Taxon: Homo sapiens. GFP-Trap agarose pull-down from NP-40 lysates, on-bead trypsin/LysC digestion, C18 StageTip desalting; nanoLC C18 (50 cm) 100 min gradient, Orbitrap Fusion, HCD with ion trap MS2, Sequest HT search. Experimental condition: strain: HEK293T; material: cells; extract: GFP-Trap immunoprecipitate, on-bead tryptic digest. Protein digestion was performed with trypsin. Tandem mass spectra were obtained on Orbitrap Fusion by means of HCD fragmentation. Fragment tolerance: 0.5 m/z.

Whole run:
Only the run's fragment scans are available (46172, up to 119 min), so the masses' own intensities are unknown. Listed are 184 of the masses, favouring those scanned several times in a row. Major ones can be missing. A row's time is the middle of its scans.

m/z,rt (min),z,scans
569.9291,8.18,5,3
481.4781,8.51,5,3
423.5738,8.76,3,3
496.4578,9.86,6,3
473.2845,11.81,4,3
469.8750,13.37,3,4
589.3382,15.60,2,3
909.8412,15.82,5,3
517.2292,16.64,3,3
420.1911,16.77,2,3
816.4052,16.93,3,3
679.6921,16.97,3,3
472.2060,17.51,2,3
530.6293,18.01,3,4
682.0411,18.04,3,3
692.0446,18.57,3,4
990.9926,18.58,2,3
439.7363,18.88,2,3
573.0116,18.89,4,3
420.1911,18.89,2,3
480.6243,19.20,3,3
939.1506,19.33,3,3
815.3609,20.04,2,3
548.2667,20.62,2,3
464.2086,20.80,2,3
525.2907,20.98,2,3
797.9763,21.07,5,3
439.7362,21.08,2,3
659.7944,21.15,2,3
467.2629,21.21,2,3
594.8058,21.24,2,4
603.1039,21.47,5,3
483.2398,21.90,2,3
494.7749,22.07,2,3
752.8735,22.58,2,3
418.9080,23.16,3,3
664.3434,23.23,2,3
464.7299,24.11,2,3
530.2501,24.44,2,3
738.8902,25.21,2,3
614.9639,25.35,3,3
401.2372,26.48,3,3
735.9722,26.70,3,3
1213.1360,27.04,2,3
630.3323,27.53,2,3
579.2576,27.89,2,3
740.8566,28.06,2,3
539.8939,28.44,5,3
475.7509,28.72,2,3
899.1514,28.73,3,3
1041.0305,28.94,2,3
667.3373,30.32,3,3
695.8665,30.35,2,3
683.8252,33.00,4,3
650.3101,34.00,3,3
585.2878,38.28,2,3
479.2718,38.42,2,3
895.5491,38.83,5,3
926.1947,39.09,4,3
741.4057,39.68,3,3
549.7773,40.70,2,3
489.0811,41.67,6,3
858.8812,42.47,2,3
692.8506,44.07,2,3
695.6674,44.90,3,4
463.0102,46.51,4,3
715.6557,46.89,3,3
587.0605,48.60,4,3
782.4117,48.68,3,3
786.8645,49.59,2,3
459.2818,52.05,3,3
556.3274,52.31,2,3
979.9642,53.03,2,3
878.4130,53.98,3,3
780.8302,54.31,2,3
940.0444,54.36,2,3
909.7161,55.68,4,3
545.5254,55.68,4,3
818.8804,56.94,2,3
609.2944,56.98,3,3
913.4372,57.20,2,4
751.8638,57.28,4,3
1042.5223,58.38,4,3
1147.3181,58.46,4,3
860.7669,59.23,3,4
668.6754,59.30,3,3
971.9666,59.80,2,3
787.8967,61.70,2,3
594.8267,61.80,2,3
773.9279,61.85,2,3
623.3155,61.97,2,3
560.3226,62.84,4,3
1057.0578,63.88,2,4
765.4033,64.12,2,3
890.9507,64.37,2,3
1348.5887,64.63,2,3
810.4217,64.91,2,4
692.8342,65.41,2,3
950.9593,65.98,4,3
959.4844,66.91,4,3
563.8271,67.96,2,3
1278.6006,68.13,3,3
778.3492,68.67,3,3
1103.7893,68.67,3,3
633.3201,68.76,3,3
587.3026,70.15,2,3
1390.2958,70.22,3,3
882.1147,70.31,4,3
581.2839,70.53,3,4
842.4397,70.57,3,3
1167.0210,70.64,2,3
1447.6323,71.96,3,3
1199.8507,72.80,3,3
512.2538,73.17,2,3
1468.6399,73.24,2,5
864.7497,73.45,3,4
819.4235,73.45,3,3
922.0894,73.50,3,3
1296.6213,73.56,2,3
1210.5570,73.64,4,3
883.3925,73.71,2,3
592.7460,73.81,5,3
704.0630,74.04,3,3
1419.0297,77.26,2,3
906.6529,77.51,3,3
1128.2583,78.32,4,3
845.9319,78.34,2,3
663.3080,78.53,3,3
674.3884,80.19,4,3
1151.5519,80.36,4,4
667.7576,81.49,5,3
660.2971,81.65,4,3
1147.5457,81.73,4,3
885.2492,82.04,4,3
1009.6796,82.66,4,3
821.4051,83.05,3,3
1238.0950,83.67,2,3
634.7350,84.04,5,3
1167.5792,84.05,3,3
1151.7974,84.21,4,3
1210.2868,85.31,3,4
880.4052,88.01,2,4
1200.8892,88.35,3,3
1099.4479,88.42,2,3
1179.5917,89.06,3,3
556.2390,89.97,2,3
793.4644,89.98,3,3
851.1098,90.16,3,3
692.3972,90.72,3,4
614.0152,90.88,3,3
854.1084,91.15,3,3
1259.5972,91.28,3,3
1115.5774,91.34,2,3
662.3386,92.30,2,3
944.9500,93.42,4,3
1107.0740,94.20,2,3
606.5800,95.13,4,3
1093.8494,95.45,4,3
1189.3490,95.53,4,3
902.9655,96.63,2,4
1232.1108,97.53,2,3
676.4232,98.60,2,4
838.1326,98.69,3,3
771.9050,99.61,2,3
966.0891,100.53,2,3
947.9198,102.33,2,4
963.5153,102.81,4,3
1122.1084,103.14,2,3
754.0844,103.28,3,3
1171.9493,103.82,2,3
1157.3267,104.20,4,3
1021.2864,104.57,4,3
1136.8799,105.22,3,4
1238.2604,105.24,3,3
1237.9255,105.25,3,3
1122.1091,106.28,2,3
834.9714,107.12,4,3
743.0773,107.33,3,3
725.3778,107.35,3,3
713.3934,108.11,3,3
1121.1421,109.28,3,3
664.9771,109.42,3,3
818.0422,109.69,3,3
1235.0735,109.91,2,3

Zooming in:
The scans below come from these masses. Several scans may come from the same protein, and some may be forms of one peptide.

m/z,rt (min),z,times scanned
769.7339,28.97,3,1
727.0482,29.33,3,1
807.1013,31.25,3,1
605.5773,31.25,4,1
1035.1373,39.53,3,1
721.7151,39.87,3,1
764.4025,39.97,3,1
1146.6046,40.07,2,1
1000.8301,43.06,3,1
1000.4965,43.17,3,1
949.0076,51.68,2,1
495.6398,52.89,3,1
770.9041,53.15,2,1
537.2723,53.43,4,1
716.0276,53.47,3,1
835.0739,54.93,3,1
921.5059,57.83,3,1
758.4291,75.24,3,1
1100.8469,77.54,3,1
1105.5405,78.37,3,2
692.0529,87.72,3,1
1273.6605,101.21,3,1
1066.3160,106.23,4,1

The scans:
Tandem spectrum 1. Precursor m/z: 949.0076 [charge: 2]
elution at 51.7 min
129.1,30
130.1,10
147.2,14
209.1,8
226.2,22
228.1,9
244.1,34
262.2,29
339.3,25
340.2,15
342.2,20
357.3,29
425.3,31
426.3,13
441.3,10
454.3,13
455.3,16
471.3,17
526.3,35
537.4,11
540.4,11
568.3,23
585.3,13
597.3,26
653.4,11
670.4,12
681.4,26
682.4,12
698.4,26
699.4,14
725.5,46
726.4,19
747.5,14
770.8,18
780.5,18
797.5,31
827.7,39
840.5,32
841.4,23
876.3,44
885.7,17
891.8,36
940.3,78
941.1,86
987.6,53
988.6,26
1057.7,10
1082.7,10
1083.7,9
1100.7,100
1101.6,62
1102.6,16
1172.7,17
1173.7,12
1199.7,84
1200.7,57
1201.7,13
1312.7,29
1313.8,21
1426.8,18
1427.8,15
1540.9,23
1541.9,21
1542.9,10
Fragment annotation:
| m/z | ion |
|---|---|
| 147.2 | y1 |
| 262.2 | y2 |
| 425.3 | y3 |
| 526.3 | y4 |
| 597.3 | y5 |
| 725.5 | y6 |
| 840.5 | y7 |
| 987.6 | y8 |
| 1100.7 | y9 |
| 1199.7 | y10 |
| 1312.7 | y11 |
| 1426.8 | y12 |
| 1540.9 | y13 |
| 827.7 | y14^2 |
| 891.8 | y15^2 |
| 244.1 | b2 |
| 357.3 | b3 |
| 471.3 | b4 |
| 585.3 | b5 |
| 698.4 | b6 |
| 797.5 | b7 |
| 1057.7 | b9 |
| 1172.7 | b10 |
| 876.3 | b15^2 |
| 129.1 | y1-H2O |
| 1082.7 | y9-H2O |
| 226.2 | b2-H2O |
| 339.3 | b3-H2O |
| 454.3 | b4-NH3 |
| 568.3 | b5-NH3 |
| 681.4 | b6-NH3 |
| 780.5 | b7-NH3 |
| 670.4 | a6 |
| 940.3 | precursor-H2O^2 |
| 682.4 | b6-NH3 M+1 |
| 699.4 | b6 M+1 |
| 726.4 | y6 M+1 |
| 988.6 | y8 M+1 |
| 1101.6 | y9 M+1 |
| 1173.7 | b10 M+1 |
| 1200.7 | y10 M+1 |
| 1313.8 | y11 M+1 |
| 1427.8 | y12 M+1 |
| 1541.9 | y13 M+1 |
Candidate: DKLNNLVLFDKATYDK - very strong
From: Small ribosomal subunit protein eS25 (RPS25, P62851)

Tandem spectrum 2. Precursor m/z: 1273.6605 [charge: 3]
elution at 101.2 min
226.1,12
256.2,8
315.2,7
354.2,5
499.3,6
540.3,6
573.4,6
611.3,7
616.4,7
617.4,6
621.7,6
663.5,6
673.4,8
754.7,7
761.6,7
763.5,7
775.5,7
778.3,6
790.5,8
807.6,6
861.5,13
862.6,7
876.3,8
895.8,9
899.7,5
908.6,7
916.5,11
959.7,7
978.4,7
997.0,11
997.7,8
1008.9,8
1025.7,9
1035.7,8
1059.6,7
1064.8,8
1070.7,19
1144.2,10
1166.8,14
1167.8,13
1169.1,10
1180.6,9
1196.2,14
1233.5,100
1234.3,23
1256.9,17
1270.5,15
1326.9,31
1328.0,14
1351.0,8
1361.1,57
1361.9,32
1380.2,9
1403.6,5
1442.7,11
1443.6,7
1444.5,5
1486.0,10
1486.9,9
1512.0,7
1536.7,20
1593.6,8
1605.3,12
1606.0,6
Fragment annotation:
| m/z | ion |
|---|---|
| 861.5 | y7 |
| 763.5 | y13^2 |
| 1361.1 | y24^2 |
| 1442.7 | y25^2 |
| 1486.0 | y26^2 |
| 1536.7 | y27^2 |
| 256.2 | b3-H2O |
| 916.5 | b17-H2O^2 |
| 862.6 | y7 M+1 |
Candidate: TATVNFITSYPGSSYIFVQESPTPQIKPEYLALR picked at isotope +1 - weak; TATVNFITSYPGSSYIFVQ(deam)ESPTPQIKPEYLALR - very weak
The 1 Da shift has two readings: isotope or deamidation.
From: Polynucleotide 5'-hydroxyl-kinase NOL9 (NOL9, Q5SY16), if the peptide is right

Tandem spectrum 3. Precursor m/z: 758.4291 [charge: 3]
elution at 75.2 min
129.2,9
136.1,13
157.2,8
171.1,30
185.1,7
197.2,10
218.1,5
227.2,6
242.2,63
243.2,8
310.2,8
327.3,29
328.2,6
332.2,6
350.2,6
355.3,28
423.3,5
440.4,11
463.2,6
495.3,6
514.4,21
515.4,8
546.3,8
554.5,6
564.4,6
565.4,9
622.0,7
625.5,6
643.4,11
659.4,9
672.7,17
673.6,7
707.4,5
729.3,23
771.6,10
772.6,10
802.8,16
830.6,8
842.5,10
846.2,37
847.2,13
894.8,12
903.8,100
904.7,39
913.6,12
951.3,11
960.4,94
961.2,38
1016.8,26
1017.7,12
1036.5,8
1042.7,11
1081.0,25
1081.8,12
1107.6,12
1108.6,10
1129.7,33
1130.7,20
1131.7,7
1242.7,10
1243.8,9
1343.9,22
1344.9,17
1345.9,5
Fragment annotation:
| m/z | ion |
|---|---|
| 218.1 | y2 |
| 514.4 | y5 |
| 643.4 | y6 |
| 771.6 | y7 |
| 842.5 | y8 |
| 913.6 | y9 |
| 1042.7 | y10 |
| 1129.7 | y11 |
| 1242.7 | y12 |
| 622.0 | y12^2 |
| 1343.9 | y13 |
| 672.7 | y13^2 |
| 729.3 | y14^2 |
| 802.8 | y15^2 |
| 846.2 | y16^2 |
| 903.8 | y17^2 |
| 960.4 | y18^2 |
| 1016.8 | y19^2 |
| 1081.0 | y21^2 |
| 171.1 | b2 |
| 242.2 | b3 |
| 355.3 | b4 |
| 129.2 | y1-H2O |
| 625.5 | y6-H2O |
| 707.4 | b14-H2O^2 |
| 327.3 | a4 |
| 440.4 | a5 |
| 565.4 | y11^2 or b6-H2O |
| 515.4 | y5 M+1 |
| 1130.7 | y11 M+1 |
| 1243.8 | y12 M+1 |
| 1344.9 | y13 M+1 |
Candidate: LGALLDSFITISEAAKEPAKAK - very strong
From: Protein CUSTOS (CUSTOS, Q96C57)

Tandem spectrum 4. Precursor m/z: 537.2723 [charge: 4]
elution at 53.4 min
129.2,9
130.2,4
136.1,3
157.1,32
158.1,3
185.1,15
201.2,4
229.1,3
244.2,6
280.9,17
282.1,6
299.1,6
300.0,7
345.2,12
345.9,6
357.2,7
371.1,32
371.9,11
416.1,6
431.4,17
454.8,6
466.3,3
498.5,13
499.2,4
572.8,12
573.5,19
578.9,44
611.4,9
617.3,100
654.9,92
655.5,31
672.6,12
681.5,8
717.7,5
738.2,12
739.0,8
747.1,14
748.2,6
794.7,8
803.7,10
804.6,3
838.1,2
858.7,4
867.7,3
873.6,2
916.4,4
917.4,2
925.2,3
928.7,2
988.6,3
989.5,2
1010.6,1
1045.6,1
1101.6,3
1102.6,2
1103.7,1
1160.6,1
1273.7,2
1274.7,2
Fragment annotation:
| m/z | ion |
|---|---|
| 280.9 | y4^2 |
| 345.2 | y5^2 |
| 431.4 | y7^2 |
| 681.5 | y12^2 |
| 454.8 | y12^3 |
| 747.1 | y13^2 |
| 498.5 | y13^3 |
| 803.7 | y14^2 |
| 867.7 | y15^2 |
| 578.9 | y15^3 |
| 925.2 | y16^2 |
| 617.3 | y16^3 |
| 654.9 | y17^3 |
| 185.1 | b2 |
| 572.8 | y15-H2O^3 |
| 157.1 | a2 or y1-H2O |
| 738.2 | y13-H2O^2 or y13-NH3^2 |
Candidate: ALLDQLMGTARDGDETRQR - very strong
From: Putative RNA-binding protein Luc7-like 1 (LUC7L, Q9NQ29)

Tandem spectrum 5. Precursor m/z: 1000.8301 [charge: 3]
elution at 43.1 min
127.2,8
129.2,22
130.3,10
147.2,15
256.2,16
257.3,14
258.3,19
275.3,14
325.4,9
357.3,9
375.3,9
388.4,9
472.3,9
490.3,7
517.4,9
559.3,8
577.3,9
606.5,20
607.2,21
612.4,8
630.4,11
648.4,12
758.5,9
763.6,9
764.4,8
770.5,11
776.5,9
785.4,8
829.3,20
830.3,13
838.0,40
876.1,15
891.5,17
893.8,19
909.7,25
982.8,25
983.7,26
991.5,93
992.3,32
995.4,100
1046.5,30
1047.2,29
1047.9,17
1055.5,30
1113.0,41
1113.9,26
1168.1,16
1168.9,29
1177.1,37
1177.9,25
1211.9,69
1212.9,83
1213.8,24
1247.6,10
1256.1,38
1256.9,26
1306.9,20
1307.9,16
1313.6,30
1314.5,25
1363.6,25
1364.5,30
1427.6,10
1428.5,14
Fragment annotation:
| m/z | ion |
|---|---|
| 147.2 | y1 |
| 275.3 | y2 |
| 388.4 | y3 |
| 517.4 | y4 |
| 758.5 | y6 |
| 1211.9 | y10 |
| 606.5 | y10^2 |
| 893.8 | y15^2 |
| 991.5 | y17^2 |
| 1055.5 | y18^2 |
| 1177.1 | y20^2 |
| 785.4 | y20^3 |
| 1212.9 | y21^2 |
| 1256.1 | y22^2 |
| 838.0 | y22^3 |
| 1313.6 | y23^2 |
| 1364.5 | y24^2 |
| 1428.5 | y25^2 |
| 375.3 | b4 |
| 490.3 | b5 |
| 577.3 | b6 |
| 648.4 | b7 |
| 891.5 | b9 |
| 1363.6 | b25^2 |
| 1427.6 | b26^2 |
| 982.8 | y17-H2O^2 |
| 127.2 | b2-H2O |
| 256.2 | b3-H2O |
| 357.3 | b4-H2O |
| 559.3 | b6-H2O |
| 1113.0 | y19^2 or b21-H2O^2 |
| 1306.9 | b24^2 or y11-H2O |
Candidate: GSETDSAQDQPVKMN(deam)SLPAERIQEIQK - strong
From: Glycylpeptide N-tetradecanoyltransferase 1 (NMT1, P30419)

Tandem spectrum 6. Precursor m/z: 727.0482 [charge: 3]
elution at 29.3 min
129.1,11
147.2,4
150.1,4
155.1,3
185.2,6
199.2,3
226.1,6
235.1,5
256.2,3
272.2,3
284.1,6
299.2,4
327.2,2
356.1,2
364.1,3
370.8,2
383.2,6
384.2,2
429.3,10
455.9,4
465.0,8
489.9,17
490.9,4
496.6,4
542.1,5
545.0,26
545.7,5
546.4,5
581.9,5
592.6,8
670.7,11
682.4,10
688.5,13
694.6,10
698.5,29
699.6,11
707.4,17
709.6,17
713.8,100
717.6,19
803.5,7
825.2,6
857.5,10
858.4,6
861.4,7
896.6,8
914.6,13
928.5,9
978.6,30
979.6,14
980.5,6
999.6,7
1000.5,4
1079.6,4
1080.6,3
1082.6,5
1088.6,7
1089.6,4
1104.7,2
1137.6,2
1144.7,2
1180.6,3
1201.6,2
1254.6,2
Fragment annotation:
| m/z | ion |
|---|---|
| 147.2 | y1 |
| 546.4 | y5 |
| 978.6 | y9 |
| 489.9 | y9^2 |
| 1079.6 | y10 |
| 1180.6 | y11 |
| 299.2 | b3 |
| 857.5 | b9 |
| 429.3 | b9^2 |
| 928.5 | b10 |
| 465.0 | b10^2 |
| 999.6 | b11 |
| 1201.6 | b13 |
| 129.1 | y1-H2O |
| 1082.6 | b12-H2O |
| 858.4 | b9 M+1 |
| 979.6 | y9 M+1 |
| 1000.5 | b11 M+1 |
| 1080.6 | y10 M+1 |
Candidate: KVASVDSAVAATTPTSM(ox)ATVQK - strong
From: Protein CUSTOS (CUSTOS, Q96C57)

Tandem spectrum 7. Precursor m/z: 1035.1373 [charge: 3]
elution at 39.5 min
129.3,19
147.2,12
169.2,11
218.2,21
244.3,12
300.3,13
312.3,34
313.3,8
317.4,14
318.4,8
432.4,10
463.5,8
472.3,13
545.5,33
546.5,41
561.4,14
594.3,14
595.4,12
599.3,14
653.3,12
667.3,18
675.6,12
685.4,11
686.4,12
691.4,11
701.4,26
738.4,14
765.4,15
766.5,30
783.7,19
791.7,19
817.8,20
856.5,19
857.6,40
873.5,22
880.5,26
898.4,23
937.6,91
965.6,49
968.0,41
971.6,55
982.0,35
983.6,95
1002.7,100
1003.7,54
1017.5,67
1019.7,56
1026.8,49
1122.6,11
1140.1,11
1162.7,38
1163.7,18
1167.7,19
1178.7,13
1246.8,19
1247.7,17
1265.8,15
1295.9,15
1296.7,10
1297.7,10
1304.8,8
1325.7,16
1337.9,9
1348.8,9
Fragment annotation:
| m/z | ion |
|---|---|
| 147.2 | y1 |
| 218.2 | y2 |
| 857.6 | y8 |
| 1178.7 | y11 |
| 1265.8 | y12 |
| 1295.9 | y24^2 |
| 968.0 | y27^3 |
| 300.3 | b3 |
| 983.6 | b9 |
| 1337.9 | b12 |
| 791.7 | b14^2 |
| 129.3 | y1-H2O |
| 1167.7 | y12-H3PO4 |
| 1325.7 | y14-H3PO4 |
| 965.6 | b9-H2O |
| 561.4 | y10^2 or b15^3 |
| 1002.7 | precursor-H3PO4^3 |
Candidate: SDPVDPDKEPEKEDVSASGPS(ph)PEATQLAK - moderate; SDPVDPDKEPEKEDVSASGPSPEAT(ph)QLAK - very weak
Same sequence; the site is what is uncertain.
From: Msx2-interacting protein (SPEN, Q96T58)

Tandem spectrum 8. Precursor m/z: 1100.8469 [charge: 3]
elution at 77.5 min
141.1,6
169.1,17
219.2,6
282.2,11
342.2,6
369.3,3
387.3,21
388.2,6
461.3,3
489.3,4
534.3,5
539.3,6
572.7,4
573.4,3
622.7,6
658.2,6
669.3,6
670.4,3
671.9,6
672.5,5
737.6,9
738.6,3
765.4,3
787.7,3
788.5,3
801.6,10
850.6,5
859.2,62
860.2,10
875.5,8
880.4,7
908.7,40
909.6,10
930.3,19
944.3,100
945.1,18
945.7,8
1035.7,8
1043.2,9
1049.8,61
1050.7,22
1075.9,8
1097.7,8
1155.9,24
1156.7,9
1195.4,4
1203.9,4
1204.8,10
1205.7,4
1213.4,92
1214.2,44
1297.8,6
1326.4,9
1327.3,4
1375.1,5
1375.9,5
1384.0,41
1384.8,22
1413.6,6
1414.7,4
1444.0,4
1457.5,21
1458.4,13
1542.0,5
Fragment annotation:
| m/z | ion |
|---|---|
| 219.2 | y2 |
| 387.3 | y4 |
| 534.3 | y5 |
| 875.5 | y8 |
| 1413.6 | y13 |
| 622.7 | b11^2 |
| 672.5 | b12^2 |
| 737.6 | b13^2 |
| 859.2 | b15^2 |
| 908.7 | b16^2 |
| 944.3 | b17^2 |
| 1049.8 | b19^2 |
| 1155.9 | b21^2 |
| 1213.4 | b22^2 |
| 1384.0 | b25^2 |
| 1542.0 | b28^2 |
| 369.3 | y4-H2O |
| 1204.8 | b22-H2O^2 |
| 1375.1 | b25-H2O^2 |
| 1326.4 | b24^2 or b12-NH3 |
| 1457.5 | b26^2 or b13-NH3 |
| 388.2 | y4 M+1 |
| 1414.7 | y13 M+1 |
Candidate: RAEN(deam)YGPRAEVVMQDVAPNPDDPEDFPALS - moderate; RAENYGPRAEVVMQDVAPN(deam)PDDPEDFPALS - very weak
From: Intracellular hyaluronan-binding protein 4 (HABP4, Q5JVS0)

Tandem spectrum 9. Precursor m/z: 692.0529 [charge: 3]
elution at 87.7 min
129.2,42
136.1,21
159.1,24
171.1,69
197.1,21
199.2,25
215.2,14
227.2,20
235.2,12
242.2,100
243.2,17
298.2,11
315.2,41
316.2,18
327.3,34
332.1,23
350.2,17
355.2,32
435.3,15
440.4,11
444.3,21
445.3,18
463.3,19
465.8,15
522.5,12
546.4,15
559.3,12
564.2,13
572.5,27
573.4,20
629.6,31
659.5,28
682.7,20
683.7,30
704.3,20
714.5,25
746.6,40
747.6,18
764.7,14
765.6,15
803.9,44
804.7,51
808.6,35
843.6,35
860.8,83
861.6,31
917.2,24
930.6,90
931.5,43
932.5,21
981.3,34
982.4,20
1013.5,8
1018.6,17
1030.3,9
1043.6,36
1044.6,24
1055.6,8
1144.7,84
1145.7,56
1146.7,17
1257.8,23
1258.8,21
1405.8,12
Relative to scan 3, the neutral mass is about 199.13 Da lighter. Recurring here: that scan's b2, b3 and b4. Shifted by that mass: scan 3's y5 to 315.2 (y3 here), y6 to 444.3 (y4 here), y7 to 572.5 (y5 here), y9 to 714.5 (y7 here), y10 to 843.6 (y8 here).
Fragment annotation:
| m/z | ion |
|---|---|
| 315.2 | y3 |
| 444.3 | y4 |
| 572.5 | y5 |
| 714.5 | y7 |
| 843.6 | y8 |
| 1043.6 | y10 |
| 522.5 | y10^2 |
| 1257.8 | y12 |
| 629.6 | y12^2 |
| 746.6 | y14^2 |
| 803.9 | y15^2 |
| 860.8 | y16^2 |
| 917.2 | y17^2 |
| 981.3 | y19^2 |
| 171.1 | b2 |
| 242.2 | b3 |
| 355.2 | b4 |
| 129.2 | y1-H2O |
| 298.2 | y3-NH3 |
| 1013.5 | b10-H2O |
| 465.8 | y9^2 or b9^2 |
| 930.6 | y9 or b9 |
| 1144.7 | y11 or b11 |
| 1044.6 | y10 M+1 |
| 1258.8 | y12 M+1 |
Candidate: LGALLDSFITISEAAKEPAK - very strong
From: Protein CUSTOS (CUSTOS, Q96C57)

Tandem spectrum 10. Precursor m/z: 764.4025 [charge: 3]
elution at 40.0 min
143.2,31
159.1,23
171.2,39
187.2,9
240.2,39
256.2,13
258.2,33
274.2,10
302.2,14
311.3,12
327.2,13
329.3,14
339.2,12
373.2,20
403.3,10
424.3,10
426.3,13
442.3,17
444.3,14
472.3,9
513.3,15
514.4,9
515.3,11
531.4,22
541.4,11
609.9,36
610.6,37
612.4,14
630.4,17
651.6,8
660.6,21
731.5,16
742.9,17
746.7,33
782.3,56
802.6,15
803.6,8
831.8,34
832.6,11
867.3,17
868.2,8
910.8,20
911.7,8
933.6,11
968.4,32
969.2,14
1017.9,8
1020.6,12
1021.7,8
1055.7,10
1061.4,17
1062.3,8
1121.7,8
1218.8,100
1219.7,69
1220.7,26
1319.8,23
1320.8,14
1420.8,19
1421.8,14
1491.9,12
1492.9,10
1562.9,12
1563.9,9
Fragment annotation:
| m/z | ion |
|---|---|
| 403.3 | y3 |
| 531.4 | y4 |
| 630.4 | y5 |
| 731.5 | y6 |
| 802.6 | y7 |
| 933.6 | y8 |
| 1020.6 | y9 |
| 1121.7 | y10 |
| 1218.8 | y11 |
| 609.9 | y11^2 |
| 1319.8 | y12 |
| 660.6 | y12^2 |
| 1420.8 | y13 |
| 1491.9 | y14 |
| 746.7 | y14^2 |
| 1562.9 | y15 |
| 782.3 | y15^2 |
| 867.3 | y17^2 |
| 910.8 | y18^2 |
| 968.4 | y19^2 |
| 1017.9 | y20^2 |
| 1061.4 | y21^2 |
| 171.2 | b2 |
| 258.2 | b3 |
| 472.3 | b5 |
| 513.3 | y4-H2O |
| 651.6 | y12-H2O^2 |
| 240.2 | b3-H2O |
| 339.2 | b4-H2O |
| 541.4 | b6-H2O |
| 143.2 | a2 |
| 444.3 | a5 |
| 612.4 | b7-H2O or y5-H2O |
| 831.8 | y16^2 or b18^2 |
| 803.6 | y7 M+1 |
| 1021.7 | y9 M+1 |
| 1219.7 | y11 M+1 |
| 1320.8 | y12 M+1 |
| 1421.8 | y13 M+1 |
| 1492.9 | y14 M+1 |
| 1563.9 | y15 M+1 |
Candidate: VASVDSAVAATTPTSMATVQKQK - very strong
From: Protein CUSTOS (CUSTOS, Q96C57)

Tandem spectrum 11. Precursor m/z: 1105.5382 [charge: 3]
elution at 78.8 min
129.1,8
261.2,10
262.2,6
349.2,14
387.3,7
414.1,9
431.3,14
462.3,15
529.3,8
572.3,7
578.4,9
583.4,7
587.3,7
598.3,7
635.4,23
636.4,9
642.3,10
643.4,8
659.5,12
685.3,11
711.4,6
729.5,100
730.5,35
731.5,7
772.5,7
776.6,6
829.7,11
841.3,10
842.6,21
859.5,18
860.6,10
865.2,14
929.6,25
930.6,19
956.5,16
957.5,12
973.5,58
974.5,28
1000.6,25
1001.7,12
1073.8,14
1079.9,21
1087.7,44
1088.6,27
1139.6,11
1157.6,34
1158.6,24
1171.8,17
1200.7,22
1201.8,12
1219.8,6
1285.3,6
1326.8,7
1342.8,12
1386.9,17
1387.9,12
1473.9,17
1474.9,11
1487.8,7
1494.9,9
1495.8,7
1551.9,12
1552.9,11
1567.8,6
Fragment annotation:
| m/z | ion |
|---|---|
| 349.2 | y3 |
| 462.3 | y4 |
| 729.5 | y7 |
| 842.6 | y8 |
| 929.6 | y9 |
| 1000.6 | y10 |
| 1087.7 | y11 |
| 1200.7 | y12 |
| 1386.9 | y14 |
| 1473.9 | y15 |
| 1079.9 | y23^2 |
| 1171.8 | y25^2 |
| 587.3 | b6 |
| 859.5 | b9 |
| 973.5 | b10 |
| 1157.6 | b12 |
| 865.2 | b19^2 |
| 129.1 | y1-H2O |
| 711.4 | y7-H2O |
| 1219.8 | y26-H2O^2 |
| 1139.6 | b12-H2O |
| 431.3 | a5 |
| 829.7 | y17^2 or b18^2 |
| 730.5 | y7 M+1 |
| 860.6 | b9 M+1 |
| 974.5 | b10 M+1 |
| 1001.7 | y10 M+1 |
| 1088.6 | y11 M+1 |
| 1158.6 | b12 M+1 |
| 1201.8 | y12 M+1 |
| 1387.9 | y14 M+1 |
| 1474.9 | y15 M+1 |
Candidate: KGDGTQNSANPSPSGGDSALSGELSASLPGLLSDK - very strong
From: Histone-lysine N-methyltransferase, H3 lysine-36 specific (NSD1, Q96L73)

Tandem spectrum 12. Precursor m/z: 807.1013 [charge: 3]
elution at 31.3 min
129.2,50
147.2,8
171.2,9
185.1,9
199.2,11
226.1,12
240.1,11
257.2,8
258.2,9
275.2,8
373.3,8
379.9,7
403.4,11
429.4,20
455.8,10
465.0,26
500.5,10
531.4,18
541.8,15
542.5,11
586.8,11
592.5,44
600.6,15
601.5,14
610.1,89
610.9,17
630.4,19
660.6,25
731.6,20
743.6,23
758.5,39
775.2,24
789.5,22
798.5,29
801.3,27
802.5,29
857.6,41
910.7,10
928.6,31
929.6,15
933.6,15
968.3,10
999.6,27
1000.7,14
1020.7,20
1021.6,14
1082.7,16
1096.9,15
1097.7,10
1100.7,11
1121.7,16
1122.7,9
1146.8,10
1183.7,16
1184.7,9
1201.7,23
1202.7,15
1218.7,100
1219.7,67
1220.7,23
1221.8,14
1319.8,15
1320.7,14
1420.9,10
Compared with scan 10, the neutral mass is about 128.10 Da heavier. Shared peaks include that scan's y10, y11, y11^2, y12, y12^2, y13, y18^2 and y19^2.
Fragment annotation:
| m/z | ion |
|---|---|
| 147.2 | y1 |
| 275.2 | y2 |
| 403.4 | y3 |
| 531.4 | y4 |
| 630.4 | y5 |
| 731.6 | y6 |
| 802.5 | y7 |
| 933.6 | y8 |
| 1020.7 | y9 |
| 1121.7 | y10 |
| 1218.7 | y11 |
| 610.1 | y11^2 |
| 1319.8 | y12 |
| 660.6 | y12^2 |
| 1420.9 | y13 |
| 910.7 | y18^2 |
| 968.3 | y19^2 |
| 1096.9 | y22^2 |
| 758.5 | b8 |
| 379.9 | b8^2 |
| 857.6 | b9 |
| 429.4 | b9^2 |
| 928.6 | b10 |
| 465.0 | b10^2 |
| 999.6 | b11 |
| 500.5 | b11^2 |
| 1100.7 | b12 |
| 1201.7 | b13 |
| 129.2 | y1-H2O |
| 257.2 | y2-H2O |
| 258.2 | y2-NH3 |
| 1082.7 | b12-H2O |
| 1183.7 | b13-H2O |
| 592.5 | b13-H2O^2 |
| 929.6 | b10 M+1 |
| 1000.7 | b11 M+1 |
| 1021.6 | y9 M+1 |
| 1122.7 | y10 M+1 |
| 1184.7 | b13-H2O M+1 |
| 1202.7 | b13 M+1 |
| 1219.7 | y11 M+1 |
| 1320.7 | y12 M+1 |
Candidate: KVASVDSAVAATTPTSMATVQKQK - very strong
From: Protein CUSTOS (CUSTOS, Q96C57)

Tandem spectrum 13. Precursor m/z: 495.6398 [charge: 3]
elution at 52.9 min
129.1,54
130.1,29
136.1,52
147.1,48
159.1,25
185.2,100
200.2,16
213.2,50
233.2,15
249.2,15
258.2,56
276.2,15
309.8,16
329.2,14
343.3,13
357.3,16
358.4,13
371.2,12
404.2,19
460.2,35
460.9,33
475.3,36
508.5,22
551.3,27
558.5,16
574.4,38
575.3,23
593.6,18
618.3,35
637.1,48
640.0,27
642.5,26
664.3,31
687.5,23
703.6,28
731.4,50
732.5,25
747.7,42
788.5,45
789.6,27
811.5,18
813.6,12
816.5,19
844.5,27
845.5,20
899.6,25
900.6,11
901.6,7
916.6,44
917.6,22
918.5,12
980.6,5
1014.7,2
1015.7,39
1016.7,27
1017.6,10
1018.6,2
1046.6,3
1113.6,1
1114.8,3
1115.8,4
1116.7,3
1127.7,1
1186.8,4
Fragment annotation:
| m/z | ion |
|---|---|
| 147.1 | y1 |
| 276.2 | y2 |
| 404.2 | y3 |
| 475.3 | y4 |
| 574.4 | y5 |
| 687.5 | y6 |
| 788.5 | y7 |
| 916.6 | y8 |
| 1015.7 | y9 |
| 508.5 | y9^2 |
| 1114.8 | y10 |
| 593.6 | y11^2 |
| 637.1 | y12^2 |
| 213.2 | b2 |
| 371.2 | b4 |
| 129.1 | y1-H2O |
| 899.6 | y8-NH3 |
| 185.2 | a2 |
| 343.3 | a4 |
| 789.6 | y7 M+1 |
| 900.6 | y8-NH3 M+1 |
| 917.6 | y8 M+1 |
| 1016.7 | y9 M+1 |
Candidate: VLSAVVQTLVAKEK - very strong
From: Histone-lysine N-methyltransferase, H3 lysine-36 specific (NSD1, Q96L73)

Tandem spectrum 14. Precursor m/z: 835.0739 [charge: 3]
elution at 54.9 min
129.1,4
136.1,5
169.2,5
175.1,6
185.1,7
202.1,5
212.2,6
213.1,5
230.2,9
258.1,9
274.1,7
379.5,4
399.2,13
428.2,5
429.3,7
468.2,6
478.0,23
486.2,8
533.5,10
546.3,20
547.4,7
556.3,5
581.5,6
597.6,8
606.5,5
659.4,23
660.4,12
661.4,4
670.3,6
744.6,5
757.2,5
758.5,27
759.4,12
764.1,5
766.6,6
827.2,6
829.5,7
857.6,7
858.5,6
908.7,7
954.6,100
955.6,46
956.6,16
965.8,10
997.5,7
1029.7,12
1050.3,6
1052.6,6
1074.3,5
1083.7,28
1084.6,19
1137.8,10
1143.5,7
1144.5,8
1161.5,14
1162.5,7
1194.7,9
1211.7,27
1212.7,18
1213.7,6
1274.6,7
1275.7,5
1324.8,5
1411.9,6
Fragment annotation:
| m/z | ion |
|---|---|
| 175.1 | y1 |
| 399.2 | y3 |
| 546.3 | y4 |
| 659.4 | y5 |
| 758.5 | y6 |
| 857.6 | y7 |
| 954.6 | y8 |
| 478.0 | y8^2 |
| 1083.7 | y9 |
| 1211.7 | y10 |
| 1324.8 | y11 |
| 1411.9 | y12 |
| 764.1 | y13^2 |
| 908.7 | y16^2 |
| 965.8 | y17^2 |
| 1029.7 | y19^2 |
| 1137.8 | y21^2 |
| 230.2 | b2 |
| 1194.7 | y10-NH3 |
| 212.2 | b2-H2O |
| 428.2 | b4-H2O |
| 486.2 | b5-NH3 |
| 556.3 | b6-H2O |
| 670.3 | b7-H2O |
| 1161.5 | b12-H2O |
| 581.5 | b12-H2O^2 |
| 1274.6 | b13-H2O |
| 202.1 | a2 |
| 547.4 | y4 M+1 |
| 660.4 | y5 M+1 |
| 759.4 | y6 M+1 |
| 955.6 | y8 M+1 |
| 1084.6 | y9 M+1 |
| 1212.7 | y10 M+1 |
| 1275.7 | b13-H2O M+1 |
Candidate: QTSEGANSTTDSIQEPVVLFHSR - very strong
From: Msx2-interacting protein (SPEN, Q96T58)

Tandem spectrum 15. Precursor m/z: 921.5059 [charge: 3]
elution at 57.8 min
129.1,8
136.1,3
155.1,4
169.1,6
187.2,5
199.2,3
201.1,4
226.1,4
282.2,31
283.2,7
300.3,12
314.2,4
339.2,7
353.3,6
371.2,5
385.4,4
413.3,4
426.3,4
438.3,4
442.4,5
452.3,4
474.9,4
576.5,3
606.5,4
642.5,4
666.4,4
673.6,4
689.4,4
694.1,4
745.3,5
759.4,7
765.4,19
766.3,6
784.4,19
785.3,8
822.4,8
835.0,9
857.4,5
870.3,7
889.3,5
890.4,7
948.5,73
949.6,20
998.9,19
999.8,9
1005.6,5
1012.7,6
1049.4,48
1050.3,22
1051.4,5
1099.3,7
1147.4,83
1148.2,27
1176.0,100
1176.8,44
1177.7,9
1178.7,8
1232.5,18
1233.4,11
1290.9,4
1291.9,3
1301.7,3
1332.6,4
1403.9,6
Fragment annotation:
| m/z | ion |
|---|---|
| 339.2 | y6^2 |
| 426.3 | y8^2 |
| 948.5 | y9 |
| 474.9 | y9^2 |
| 1290.9 | y12 |
| 1403.9 | y13 |
| 835.0 | y15^2 |
| 998.9 | y18^2 |
| 1147.4 | y21^2 |
| 765.4 | y21^3 |
| 1176.0 | y22^2 |
| 1232.5 | y23^2 |
| 1332.6 | y25^2 |
| 187.2 | b2 |
| 300.3 | b3 |
| 413.3 | b4 |
| 666.4 | b7 |
| 169.1 | b2-H2O |
| 282.2 | b3-H2O |
| 452.3 | b5-H2O |
| 442.4 | a5 |
| 784.4 | y22^3 or b15-H2O^2 |
| 1049.4 | y10 or y19^2 |
| 949.6 | y9 M+1 |
| 1291.9 | y12 M+1 |
Candidate: VSLLGPVTTPEHQLLKTPSSSSLSQR - very strong
From: Rac GTPase-activating protein 1 (RACGAP1, Q9H0H5)

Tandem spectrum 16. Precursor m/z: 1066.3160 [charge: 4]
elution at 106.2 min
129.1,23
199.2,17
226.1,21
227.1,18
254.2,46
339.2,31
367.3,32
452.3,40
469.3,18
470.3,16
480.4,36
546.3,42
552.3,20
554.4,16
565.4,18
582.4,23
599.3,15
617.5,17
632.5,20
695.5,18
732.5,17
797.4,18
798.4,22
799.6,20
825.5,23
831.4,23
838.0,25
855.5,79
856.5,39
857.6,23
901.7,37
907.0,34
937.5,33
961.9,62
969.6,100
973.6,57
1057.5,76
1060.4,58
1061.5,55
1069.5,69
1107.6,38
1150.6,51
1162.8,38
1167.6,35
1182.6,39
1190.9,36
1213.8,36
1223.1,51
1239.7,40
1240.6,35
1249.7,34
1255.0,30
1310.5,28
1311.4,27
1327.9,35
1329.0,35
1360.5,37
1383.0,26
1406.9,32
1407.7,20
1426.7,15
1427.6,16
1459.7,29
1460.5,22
Fragment annotation:
| m/z | ion |
|---|---|
| 546.3 | y6 |
| 617.5 | y7 |
| 797.4 | y16^2 |
| 1190.9 | y23^2 |
| 1255.0 | y24^2 |
| 907.0 | y26^3 |
| 469.3 | b4 |
| 582.4 | b5 |
| 695.5 | b6 |
| 1213.8 | b11 |
| 1459.7 | b26^2 |
| 129.1 | y1-H2O |
| 599.3 | y7-H2O |
| 199.2 | a2 |
| 554.4 | a5 |
| 1162.8 | b21^2 or b31^3 |
Candidate: LLQNILDAGFQMPTPIQMQAIPVM(ox)LHGRELLASAPTGSGK picked at isotope +2 - moderate; LLQNILDAGFQM(ox)PTPIQMQAIPVMLHGRELLASAPTGSGK picked at isotope +2 - very weak; LLQNILDAGFQMPTPIQM(ox)QAIPVMLHGRELLASAPTGSGK picked at isotope +2 - very weak
Same sequence; the site is what is uncertain.
From: Probable ATP-dependent RNA helicase DDX52 (DDX52, Q9Y2R4)

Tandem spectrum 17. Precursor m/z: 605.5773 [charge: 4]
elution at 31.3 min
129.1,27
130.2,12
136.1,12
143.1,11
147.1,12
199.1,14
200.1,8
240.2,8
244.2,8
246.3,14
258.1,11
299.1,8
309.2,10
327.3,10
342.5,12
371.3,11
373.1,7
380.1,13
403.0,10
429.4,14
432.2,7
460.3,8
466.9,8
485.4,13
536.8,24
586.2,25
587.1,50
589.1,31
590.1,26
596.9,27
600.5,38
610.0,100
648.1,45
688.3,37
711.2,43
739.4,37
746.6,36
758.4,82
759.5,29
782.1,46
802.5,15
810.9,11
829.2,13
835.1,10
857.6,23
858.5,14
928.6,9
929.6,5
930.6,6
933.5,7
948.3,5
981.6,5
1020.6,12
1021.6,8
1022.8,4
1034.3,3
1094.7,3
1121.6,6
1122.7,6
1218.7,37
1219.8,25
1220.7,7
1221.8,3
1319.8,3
The same neutral mass as scan 12, at another charge and at about the same time. Recurring here: scan 12's y1, y7, y8, y9, y10, y11, y11^2 and y12.
Fragment annotation:
| m/z | ion |
|---|---|
| 147.1 | y1 |
| 802.5 | y7 |
| 933.5 | y8 |
| 1020.6 | y9 |
| 1121.6 | y10 |
| 1218.7 | y11 |
| 610.0 | y11^2 |
| 1319.8 | y12 |
| 711.2 | y13^2 |
| 746.6 | y14^2 |
| 782.1 | y15^2 |
| 299.1 | b3 |
| 485.4 | b5 |
| 600.5 | b6 |
| 758.4 | b8 |
| 380.1 | b8^2 |
| 857.6 | b9 |
| 429.4 | b9^2 |
| 928.6 | b10 |
| 129.1 | y1-H2O |
| 258.1 | y2-NH3 |
| 981.6 | b11-H2O |
| 759.5 | b8 M+1 |
| 858.5 | b9 M+1 |
| 929.6 | b10 M+1 |
| 1021.6 | y9 M+1 |
| 1219.8 | y11 M+1 |
Candidate: KVASVDSAVAATTPTSMATVQKQK - very strong
From: Protein CUSTOS (CUSTOS, Q96C57)

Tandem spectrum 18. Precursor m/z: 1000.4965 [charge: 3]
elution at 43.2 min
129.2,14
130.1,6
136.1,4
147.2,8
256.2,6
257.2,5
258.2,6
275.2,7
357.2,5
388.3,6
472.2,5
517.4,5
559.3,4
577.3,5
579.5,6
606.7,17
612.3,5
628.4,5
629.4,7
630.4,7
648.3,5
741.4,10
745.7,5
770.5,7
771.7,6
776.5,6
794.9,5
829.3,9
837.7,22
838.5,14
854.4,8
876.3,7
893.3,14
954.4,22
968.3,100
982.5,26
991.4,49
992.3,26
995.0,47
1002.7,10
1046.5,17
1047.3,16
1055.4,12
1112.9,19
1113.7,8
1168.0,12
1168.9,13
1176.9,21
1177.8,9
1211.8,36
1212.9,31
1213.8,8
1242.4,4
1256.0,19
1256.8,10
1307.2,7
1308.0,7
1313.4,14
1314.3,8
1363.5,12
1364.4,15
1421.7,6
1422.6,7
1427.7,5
Relative to scan 5, this peptide measures about 1.00 Da lighter. The peaks in common include that scan's y10, y10^2, y17^2, y18^2, y20^2, y22^2, y22^3 and y23^2.
Fragment annotation:
| m/z | ion |
|---|---|
| 147.2 | y1 |
| 275.2 | y2 |
| 388.3 | y3 |
| 517.4 | y4 |
| 1211.8 | y10 |
| 606.7 | y10^2 |
| 893.3 | y15^2 |
| 991.4 | y17^2 |
| 1055.4 | y18^2 |
| 1176.9 | y20^2 |
| 1256.0 | y22^2 |
| 837.7 | y22^3 |
| 1313.4 | y23^2 |
| 577.3 | b6 |
| 648.3 | b7 |
| 776.5 | b8 |
| 794.9 | b15^2 |
| 1242.4 | b23^2 |
| 129.2 | y1-H2O |
| 258.2 | y2-NH3 |
| 628.4 | y5-NH3 |
| 741.4 | y6-NH3 |
| 256.2 | b3-H2O |
| 357.2 | b4-H2O |
| 472.2 | b5-H2O |
| 829.3 | y14^2 or b16-H2O^2 |
| 982.5 | y17-NH3^2 or y17-H2O^2 |
| 1112.9 | y19^2 or b21-H2O^2 |
| 1168.0 | y20-H2O^2 or y20-NH3^2 |
| 1363.5 | b25^2 or y24^2 |
| 1212.9 | y10 M+1 |
Candidate: GSETDSAQDQPVKMNSLPAERIQEIQK - very strong
From: Glycylpeptide N-tetradecanoyltransferase 1 (NMT1, P30419)

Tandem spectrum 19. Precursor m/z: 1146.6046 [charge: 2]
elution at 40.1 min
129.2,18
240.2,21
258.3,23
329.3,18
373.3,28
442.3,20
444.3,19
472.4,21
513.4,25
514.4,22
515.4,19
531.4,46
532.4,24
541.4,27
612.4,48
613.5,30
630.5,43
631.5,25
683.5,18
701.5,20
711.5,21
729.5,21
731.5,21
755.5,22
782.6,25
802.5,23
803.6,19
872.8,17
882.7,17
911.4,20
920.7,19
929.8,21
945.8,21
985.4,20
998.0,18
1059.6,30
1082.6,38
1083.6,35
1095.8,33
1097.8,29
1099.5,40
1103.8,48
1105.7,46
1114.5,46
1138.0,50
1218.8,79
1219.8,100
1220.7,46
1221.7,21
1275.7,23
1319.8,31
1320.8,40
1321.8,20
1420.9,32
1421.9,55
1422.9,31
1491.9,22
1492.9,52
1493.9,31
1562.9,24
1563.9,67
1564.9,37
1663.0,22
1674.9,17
Fragment annotation:
| m/z | ion |
|---|---|
| 531.4 | y4 |
| 630.5 | y5 |
| 731.5 | y6 |
| 802.5 | y7 |
| 1218.8 | y11 |
| 1319.8 | y12 |
| 1420.9 | y13 |
| 1491.9 | y14 |
| 1562.9 | y15 |
| 258.3 | b3 |
| 472.4 | b5 |
| 729.5 | b8 |
| 129.2 | y1-H2O |
| 513.4 | y4-H2O |
| 240.2 | b3-H2O |
| 541.4 | b6-H2O |
| 711.5 | b8-H2O |
| 782.6 | b9-H2O |
| 329.3 | a4 |
| 444.3 | a5 |
| 701.5 | a8 |
| 612.4 | b7-H2O or y5-H2O |
| 1138.0 | precursor-NH3^2 |
Candidate: VASVDSAVAATTPTSMATVQKQK picked at isotope +1 - very strong
From: Protein CUSTOS (CUSTOS, Q96C57)

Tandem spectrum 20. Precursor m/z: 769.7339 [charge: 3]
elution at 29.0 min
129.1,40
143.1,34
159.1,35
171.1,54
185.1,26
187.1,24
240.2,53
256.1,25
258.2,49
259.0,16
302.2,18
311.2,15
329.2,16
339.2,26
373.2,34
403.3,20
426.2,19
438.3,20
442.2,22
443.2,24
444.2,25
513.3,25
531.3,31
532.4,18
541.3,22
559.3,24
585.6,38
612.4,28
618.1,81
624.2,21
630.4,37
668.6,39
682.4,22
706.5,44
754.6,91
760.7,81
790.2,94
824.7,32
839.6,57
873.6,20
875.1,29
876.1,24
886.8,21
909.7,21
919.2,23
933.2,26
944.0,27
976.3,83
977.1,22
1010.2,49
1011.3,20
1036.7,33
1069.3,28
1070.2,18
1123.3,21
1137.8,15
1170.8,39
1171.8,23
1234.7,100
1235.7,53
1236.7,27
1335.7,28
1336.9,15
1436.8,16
Against scan 10, the neutral mass is about 15.99 Da heavier. Shared peaks include that scan's b2, b3, y3, y4 and y5. Moved by the same mass, divided by the ion's charge: scan 10's y9 to 1036.7, y11 to 1234.7, y11^2 to 618.1, y12 to 1335.7, y12^2 to 668.6.
Fragment annotation:
| m/z | ion |
|---|---|
| 403.3 | y3 |
| 531.3 | y4 |
| 630.4 | y5 |
| 1036.7 | y9 |
| 1234.7 | y11 |
| 618.1 | y11^2 |
| 1335.7 | y12 |
| 668.6 | y12^2 |
| 1436.8 | y13 |
| 754.6 | y14^2 |
| 790.2 | y15^2 |
| 875.1 | y17^2 |
| 976.3 | y19^2 |
| 1069.3 | y21^2 |
| 171.1 | b2 |
| 258.2 | b3 |
| 559.3 | b6 |
| 1170.8 | b13 |
| 585.6 | b13^2 |
| 129.1 | y1-H2O |
| 513.3 | y4-H2O |
| 909.7 | y18-H2O^2 |
| 240.2 | b3-H2O |
| 339.2 | b4-H2O |
| 541.3 | b6-H2O |
| 944.0 | b20-H2O^2 |
| 143.1 | a2 |
| 329.2 | a4 |
| 612.4 | b7-H2O or y5-H2O |
| 839.6 | y16^2 or b18^2 |
| 1171.8 | b13 M+1 |
| 1235.7 | y11 M+1 |
| 1336.9 | y12 M+1 |
Candidate: VASVDSAVAATTPTSM(ox)ATVQKQK - very strong
From: Protein CUSTOS (CUSTOS, Q96C57)

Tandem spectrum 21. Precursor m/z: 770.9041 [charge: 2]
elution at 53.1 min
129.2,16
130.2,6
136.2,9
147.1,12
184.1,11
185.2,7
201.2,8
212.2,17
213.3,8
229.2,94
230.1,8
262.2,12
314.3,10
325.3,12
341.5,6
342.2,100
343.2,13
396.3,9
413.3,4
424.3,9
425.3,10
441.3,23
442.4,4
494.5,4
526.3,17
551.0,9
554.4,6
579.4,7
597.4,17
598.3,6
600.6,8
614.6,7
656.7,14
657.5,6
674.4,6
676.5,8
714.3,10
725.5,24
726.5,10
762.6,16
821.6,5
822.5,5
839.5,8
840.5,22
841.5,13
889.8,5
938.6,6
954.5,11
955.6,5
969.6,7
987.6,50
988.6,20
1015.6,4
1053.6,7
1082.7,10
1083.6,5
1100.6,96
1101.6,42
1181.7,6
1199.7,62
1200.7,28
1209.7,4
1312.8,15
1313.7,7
Relative to scan 1, the neutral mass is about 356.21 Da lighter. The peaks in common include scan 1's y4, y5, y6, y7, y8, y9, y10 and y11. Moved by the same mass: scan 1's b5 to 229.2 (b2 here), b6 to 342.2 (b3 here), b7 to 441.3 (b4 here).
Fragment annotation:
| m/z | ion |
|---|---|
| 147.1 | y1 |
| 262.2 | y2 |
| 425.3 | y3 |
| 526.3 | y4 |
| 597.4 | y5 |
| 725.5 | y6 |
| 840.5 | y7 |
| 987.6 | y8 |
| 494.5 | y8^2 |
| 1100.6 | y9 |
| 551.0 | y9^2 |
| 1199.7 | y10 |
| 600.6 | y10^2 |
| 1312.8 | y11 |
| 714.3 | y12^2 |
| 229.2 | b2 |
| 342.2 | b3 |
| 441.3 | b4 |
| 554.4 | b5 |
| 1015.6 | b9 |
| 129.2 | y1-H2O |
| 579.4 | y5-H2O |
| 969.6 | y8-H2O |
| 1082.7 | y9-H2O |
| 1181.7 | y10-H2O |
| 212.2 | b2-NH3 |
| 325.3 | b3-NH3 |
| 424.3 | b4-NH3 |
| 201.2 | a2 |
| 314.3 | a3 |
| 413.3 | a4 |
| 136.2 | immonium Y |
| 442.4 | b4 M+1 |
| 598.3 | y5 M+1 |
| 726.5 | y6 M+1 |
| 841.5 | y7 M+1 |
| 988.6 | y8 M+1 |
| 1101.6 | y9 M+1 |
| 1200.7 | y10 M+1 |
| 1313.7 | y11 M+1 |
Candidate: NNLVLFDKATYDK - very strong
From: Small ribosomal subunit protein eS25 (RPS25, P62851)

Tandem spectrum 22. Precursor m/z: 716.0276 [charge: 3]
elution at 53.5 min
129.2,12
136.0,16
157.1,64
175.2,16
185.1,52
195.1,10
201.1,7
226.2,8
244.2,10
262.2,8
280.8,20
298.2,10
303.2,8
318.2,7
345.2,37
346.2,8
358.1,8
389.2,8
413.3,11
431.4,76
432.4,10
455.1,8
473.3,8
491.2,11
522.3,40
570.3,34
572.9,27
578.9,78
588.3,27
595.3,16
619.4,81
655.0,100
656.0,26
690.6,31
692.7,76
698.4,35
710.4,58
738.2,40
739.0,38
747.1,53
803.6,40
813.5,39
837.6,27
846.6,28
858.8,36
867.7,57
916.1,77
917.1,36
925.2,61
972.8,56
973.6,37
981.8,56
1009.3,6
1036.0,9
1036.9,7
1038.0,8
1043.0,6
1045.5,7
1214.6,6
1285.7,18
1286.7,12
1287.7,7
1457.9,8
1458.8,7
The same neutral mass as scan 4, at another charge and at about the same time. Shared peaks include that scan's y5^2, y7^2, y13^2, y14^2, y15^2, y15^3, y16^2 and y17^3.
Fragment annotation:
| m/z | ion |
|---|---|
| 175.2 | y1 |
| 303.2 | y2 |
| 280.8 | y4^2 |
| 345.2 | y5^2 |
| 431.4 | y7^2 |
| 747.1 | y13^2 |
| 803.6 | y14^2 |
| 867.7 | y15^2 |
| 578.9 | y15^3 |
| 925.2 | y16^2 |
| 981.8 | y17^2 |
| 655.0 | y17^3 |
| 1038.0 | y18^2 |
| 692.7 | y18^3 |
| 185.1 | b2 |
| 298.2 | b3 |
| 413.3 | b4 |
| 1285.7 | b12 |
| 1457.9 | b14 |
| 157.1 | a2 or y1-H2O |
| 572.9 | y15-H2O^3 or y15-NH3^3 |
| 710.4 | precursor-H2O^3 |
| 1286.7 | b12 M+1 |
| 1458.8 | b14 M+1 |
Candidate: ALLDQLMGTARDGDETRQR - very strong
From: Putative RNA-binding protein Luc7-like 1 (LUC7L, Q9NQ29)

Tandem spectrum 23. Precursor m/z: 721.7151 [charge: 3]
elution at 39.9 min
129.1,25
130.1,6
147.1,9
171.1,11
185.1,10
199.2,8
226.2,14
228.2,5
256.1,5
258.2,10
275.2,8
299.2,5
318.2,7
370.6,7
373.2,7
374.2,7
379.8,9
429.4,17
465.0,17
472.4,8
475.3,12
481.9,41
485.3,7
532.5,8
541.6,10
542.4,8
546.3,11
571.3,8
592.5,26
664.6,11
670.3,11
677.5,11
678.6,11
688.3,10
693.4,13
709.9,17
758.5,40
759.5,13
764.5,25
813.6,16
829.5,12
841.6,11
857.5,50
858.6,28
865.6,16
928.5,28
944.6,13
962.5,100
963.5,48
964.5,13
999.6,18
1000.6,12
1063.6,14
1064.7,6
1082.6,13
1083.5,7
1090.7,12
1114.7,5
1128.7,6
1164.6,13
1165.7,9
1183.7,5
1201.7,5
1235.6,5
Against scan 6, this peptide measures about 16.00 Da lighter. Recurring here: scan 6's b9, b9^2, b10, b10^2, b11, b13, y1 and y5. Shifted by that mass, divided by the ion's charge: that scan's y9 to 962.5, y9^2 to 481.9, y10 to 1063.6, y11 to 1164.6.
Fragment annotation:
| m/z | ion |
|---|---|
| 147.1 | y1 |
| 275.2 | y2 |
| 374.2 | y3 |
| 475.3 | y4 |
| 546.3 | y5 |
| 677.5 | y6 |
| 764.5 | y7 |
| 865.6 | y8 |
| 962.5 | y9 |
| 481.9 | y9^2 |
| 1063.6 | y10 |
| 532.5 | y10^2 |
| 1164.6 | y11 |
| 1235.6 | y12 |
| 228.2 | b2 |
| 299.2 | b3 |
| 485.3 | b5 |
| 758.5 | b8 |
| 379.8 | b8^2 |
| 857.5 | b9 |
| 429.4 | b9^2 |
| 928.5 | b10 |
| 465.0 | b10^2 |
| 999.6 | b11 |
| 1201.7 | b13 |
| 129.1 | y1-H2O |
| 258.2 | y2-NH3 |
| 670.3 | b7-NH3 |
| 1183.7 | b13-H2O |
| 592.5 | b13-H2O^2 |
| 829.5 | a9 |
| 759.5 | b8 M+1 |
| 858.6 | b9 M+1 |
| 963.5 | y9 M+1 |
| 1000.6 | b11 M+1 |
| 1064.7 | y10 M+1 |
| 1165.7 | y11 M+1 |
Candidate: KVASVDSAVAATTPTSMATVQK - very strong
From: Protein CUSTOS (CUSTOS, Q96C57)

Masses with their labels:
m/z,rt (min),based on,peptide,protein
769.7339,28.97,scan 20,VASVDSAVAATTPTSM(ox)ATVQKQK,CUSTOS
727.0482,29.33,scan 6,KVASVDSAVAATTPTSM(ox)ATVQK,CUSTOS
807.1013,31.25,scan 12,KVASVDSAVAATTPTSMATVQKQK,CUSTOS
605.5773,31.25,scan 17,KVASVDSAVAATTPTSMATVQKQK,CUSTOS
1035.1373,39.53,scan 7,SDPVDPDKEPEKEDVSASGPS(ph)PEATQLAK (site uncertain),SPEN
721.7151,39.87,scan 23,KVASVDSAVAATTPTSMATVQK,CUSTOS
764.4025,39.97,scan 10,VASVDSAVAATTPTSMATVQKQK,CUSTOS
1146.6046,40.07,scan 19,VASVDSAVAATTPTSMATVQKQK picked at isotope +1,CUSTOS
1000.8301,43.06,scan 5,GSETDSAQDQPVKMN(deam)SLPAERIQEIQK,NMT1
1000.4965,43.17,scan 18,GSETDSAQDQPVKMNSLPAERIQEIQK,NMT1
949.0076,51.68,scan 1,DKLNNLVLFDKATYDK,RPS25
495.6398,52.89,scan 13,VLSAVVQTLVAKEK,NSD1
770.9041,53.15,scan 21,NNLVLFDKATYDK,RPS25
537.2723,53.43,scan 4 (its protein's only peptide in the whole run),ALLDQLMGTARDGDETRQR,LUC7L (rests on one peptide)
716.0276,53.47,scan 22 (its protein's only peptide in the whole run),ALLDQLMGTARDGDETRQR,LUC7L (rests on one peptide)
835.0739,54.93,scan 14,QTSEGANSTTDSIQEPVVLFHSR,SPEN
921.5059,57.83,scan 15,VSLLGPVTTPEHQLLKTPSSSSLSQR,RACGAP1
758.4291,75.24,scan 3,LGALLDSFITISEAAKEPAKAK,CUSTOS
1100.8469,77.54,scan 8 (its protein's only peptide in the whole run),RAEN(deam)YGPRAEVVMQDVAPNPDDPEDFPALS (uncertain),HABP4 (rests on one peptide)
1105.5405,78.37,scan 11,KGDGTQNSANPSPSGGDSALSGELSASLPGLLSDK,NSD1
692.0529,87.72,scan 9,LGALLDSFITISEAAKEPAK,CUSTOS
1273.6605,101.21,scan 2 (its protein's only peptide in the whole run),TATVNFITSYPGSSYIFVQESPTPQIKPEYLALR picked at isotope +1 (only a guess),"NOL9, if the peptide is right (rests on one peptide)"
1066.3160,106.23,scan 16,LLQNILDAGFQMPTPIQMQAIPVM(ox)LHGRELLASAPTGSGK picked at isotope +2 (site uncertain),DDX52

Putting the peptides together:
- Scans 1 and 21: 2 peptides of Small ribosomal subunit protein eS25 (RPS25, P62851). These scans cover residues 42-57 of its 125 residues.
- Scans 3, 6, 9, 10, 12, 17, 19, 20 and 23: 5 peptides of Protein CUSTOS (CUSTOS, Q96C57). These scans cover residues 90-111 and 199-222 of its 262 residues.
- Scans 7 and 14: 2 peptides of Msx2-interacting protein (SPEN, Q96T58). These scans cover residues 1564-1586 and 2139-2167 of its 3664 residues.
- Scans 11 and 13: 2 peptides of Histone-lysine N-methyltransferase, H3 lysine-36 specific (NSD1, Q96L73). These scans cover residues 968-1002 and 2424-2437 of its 2696 residues.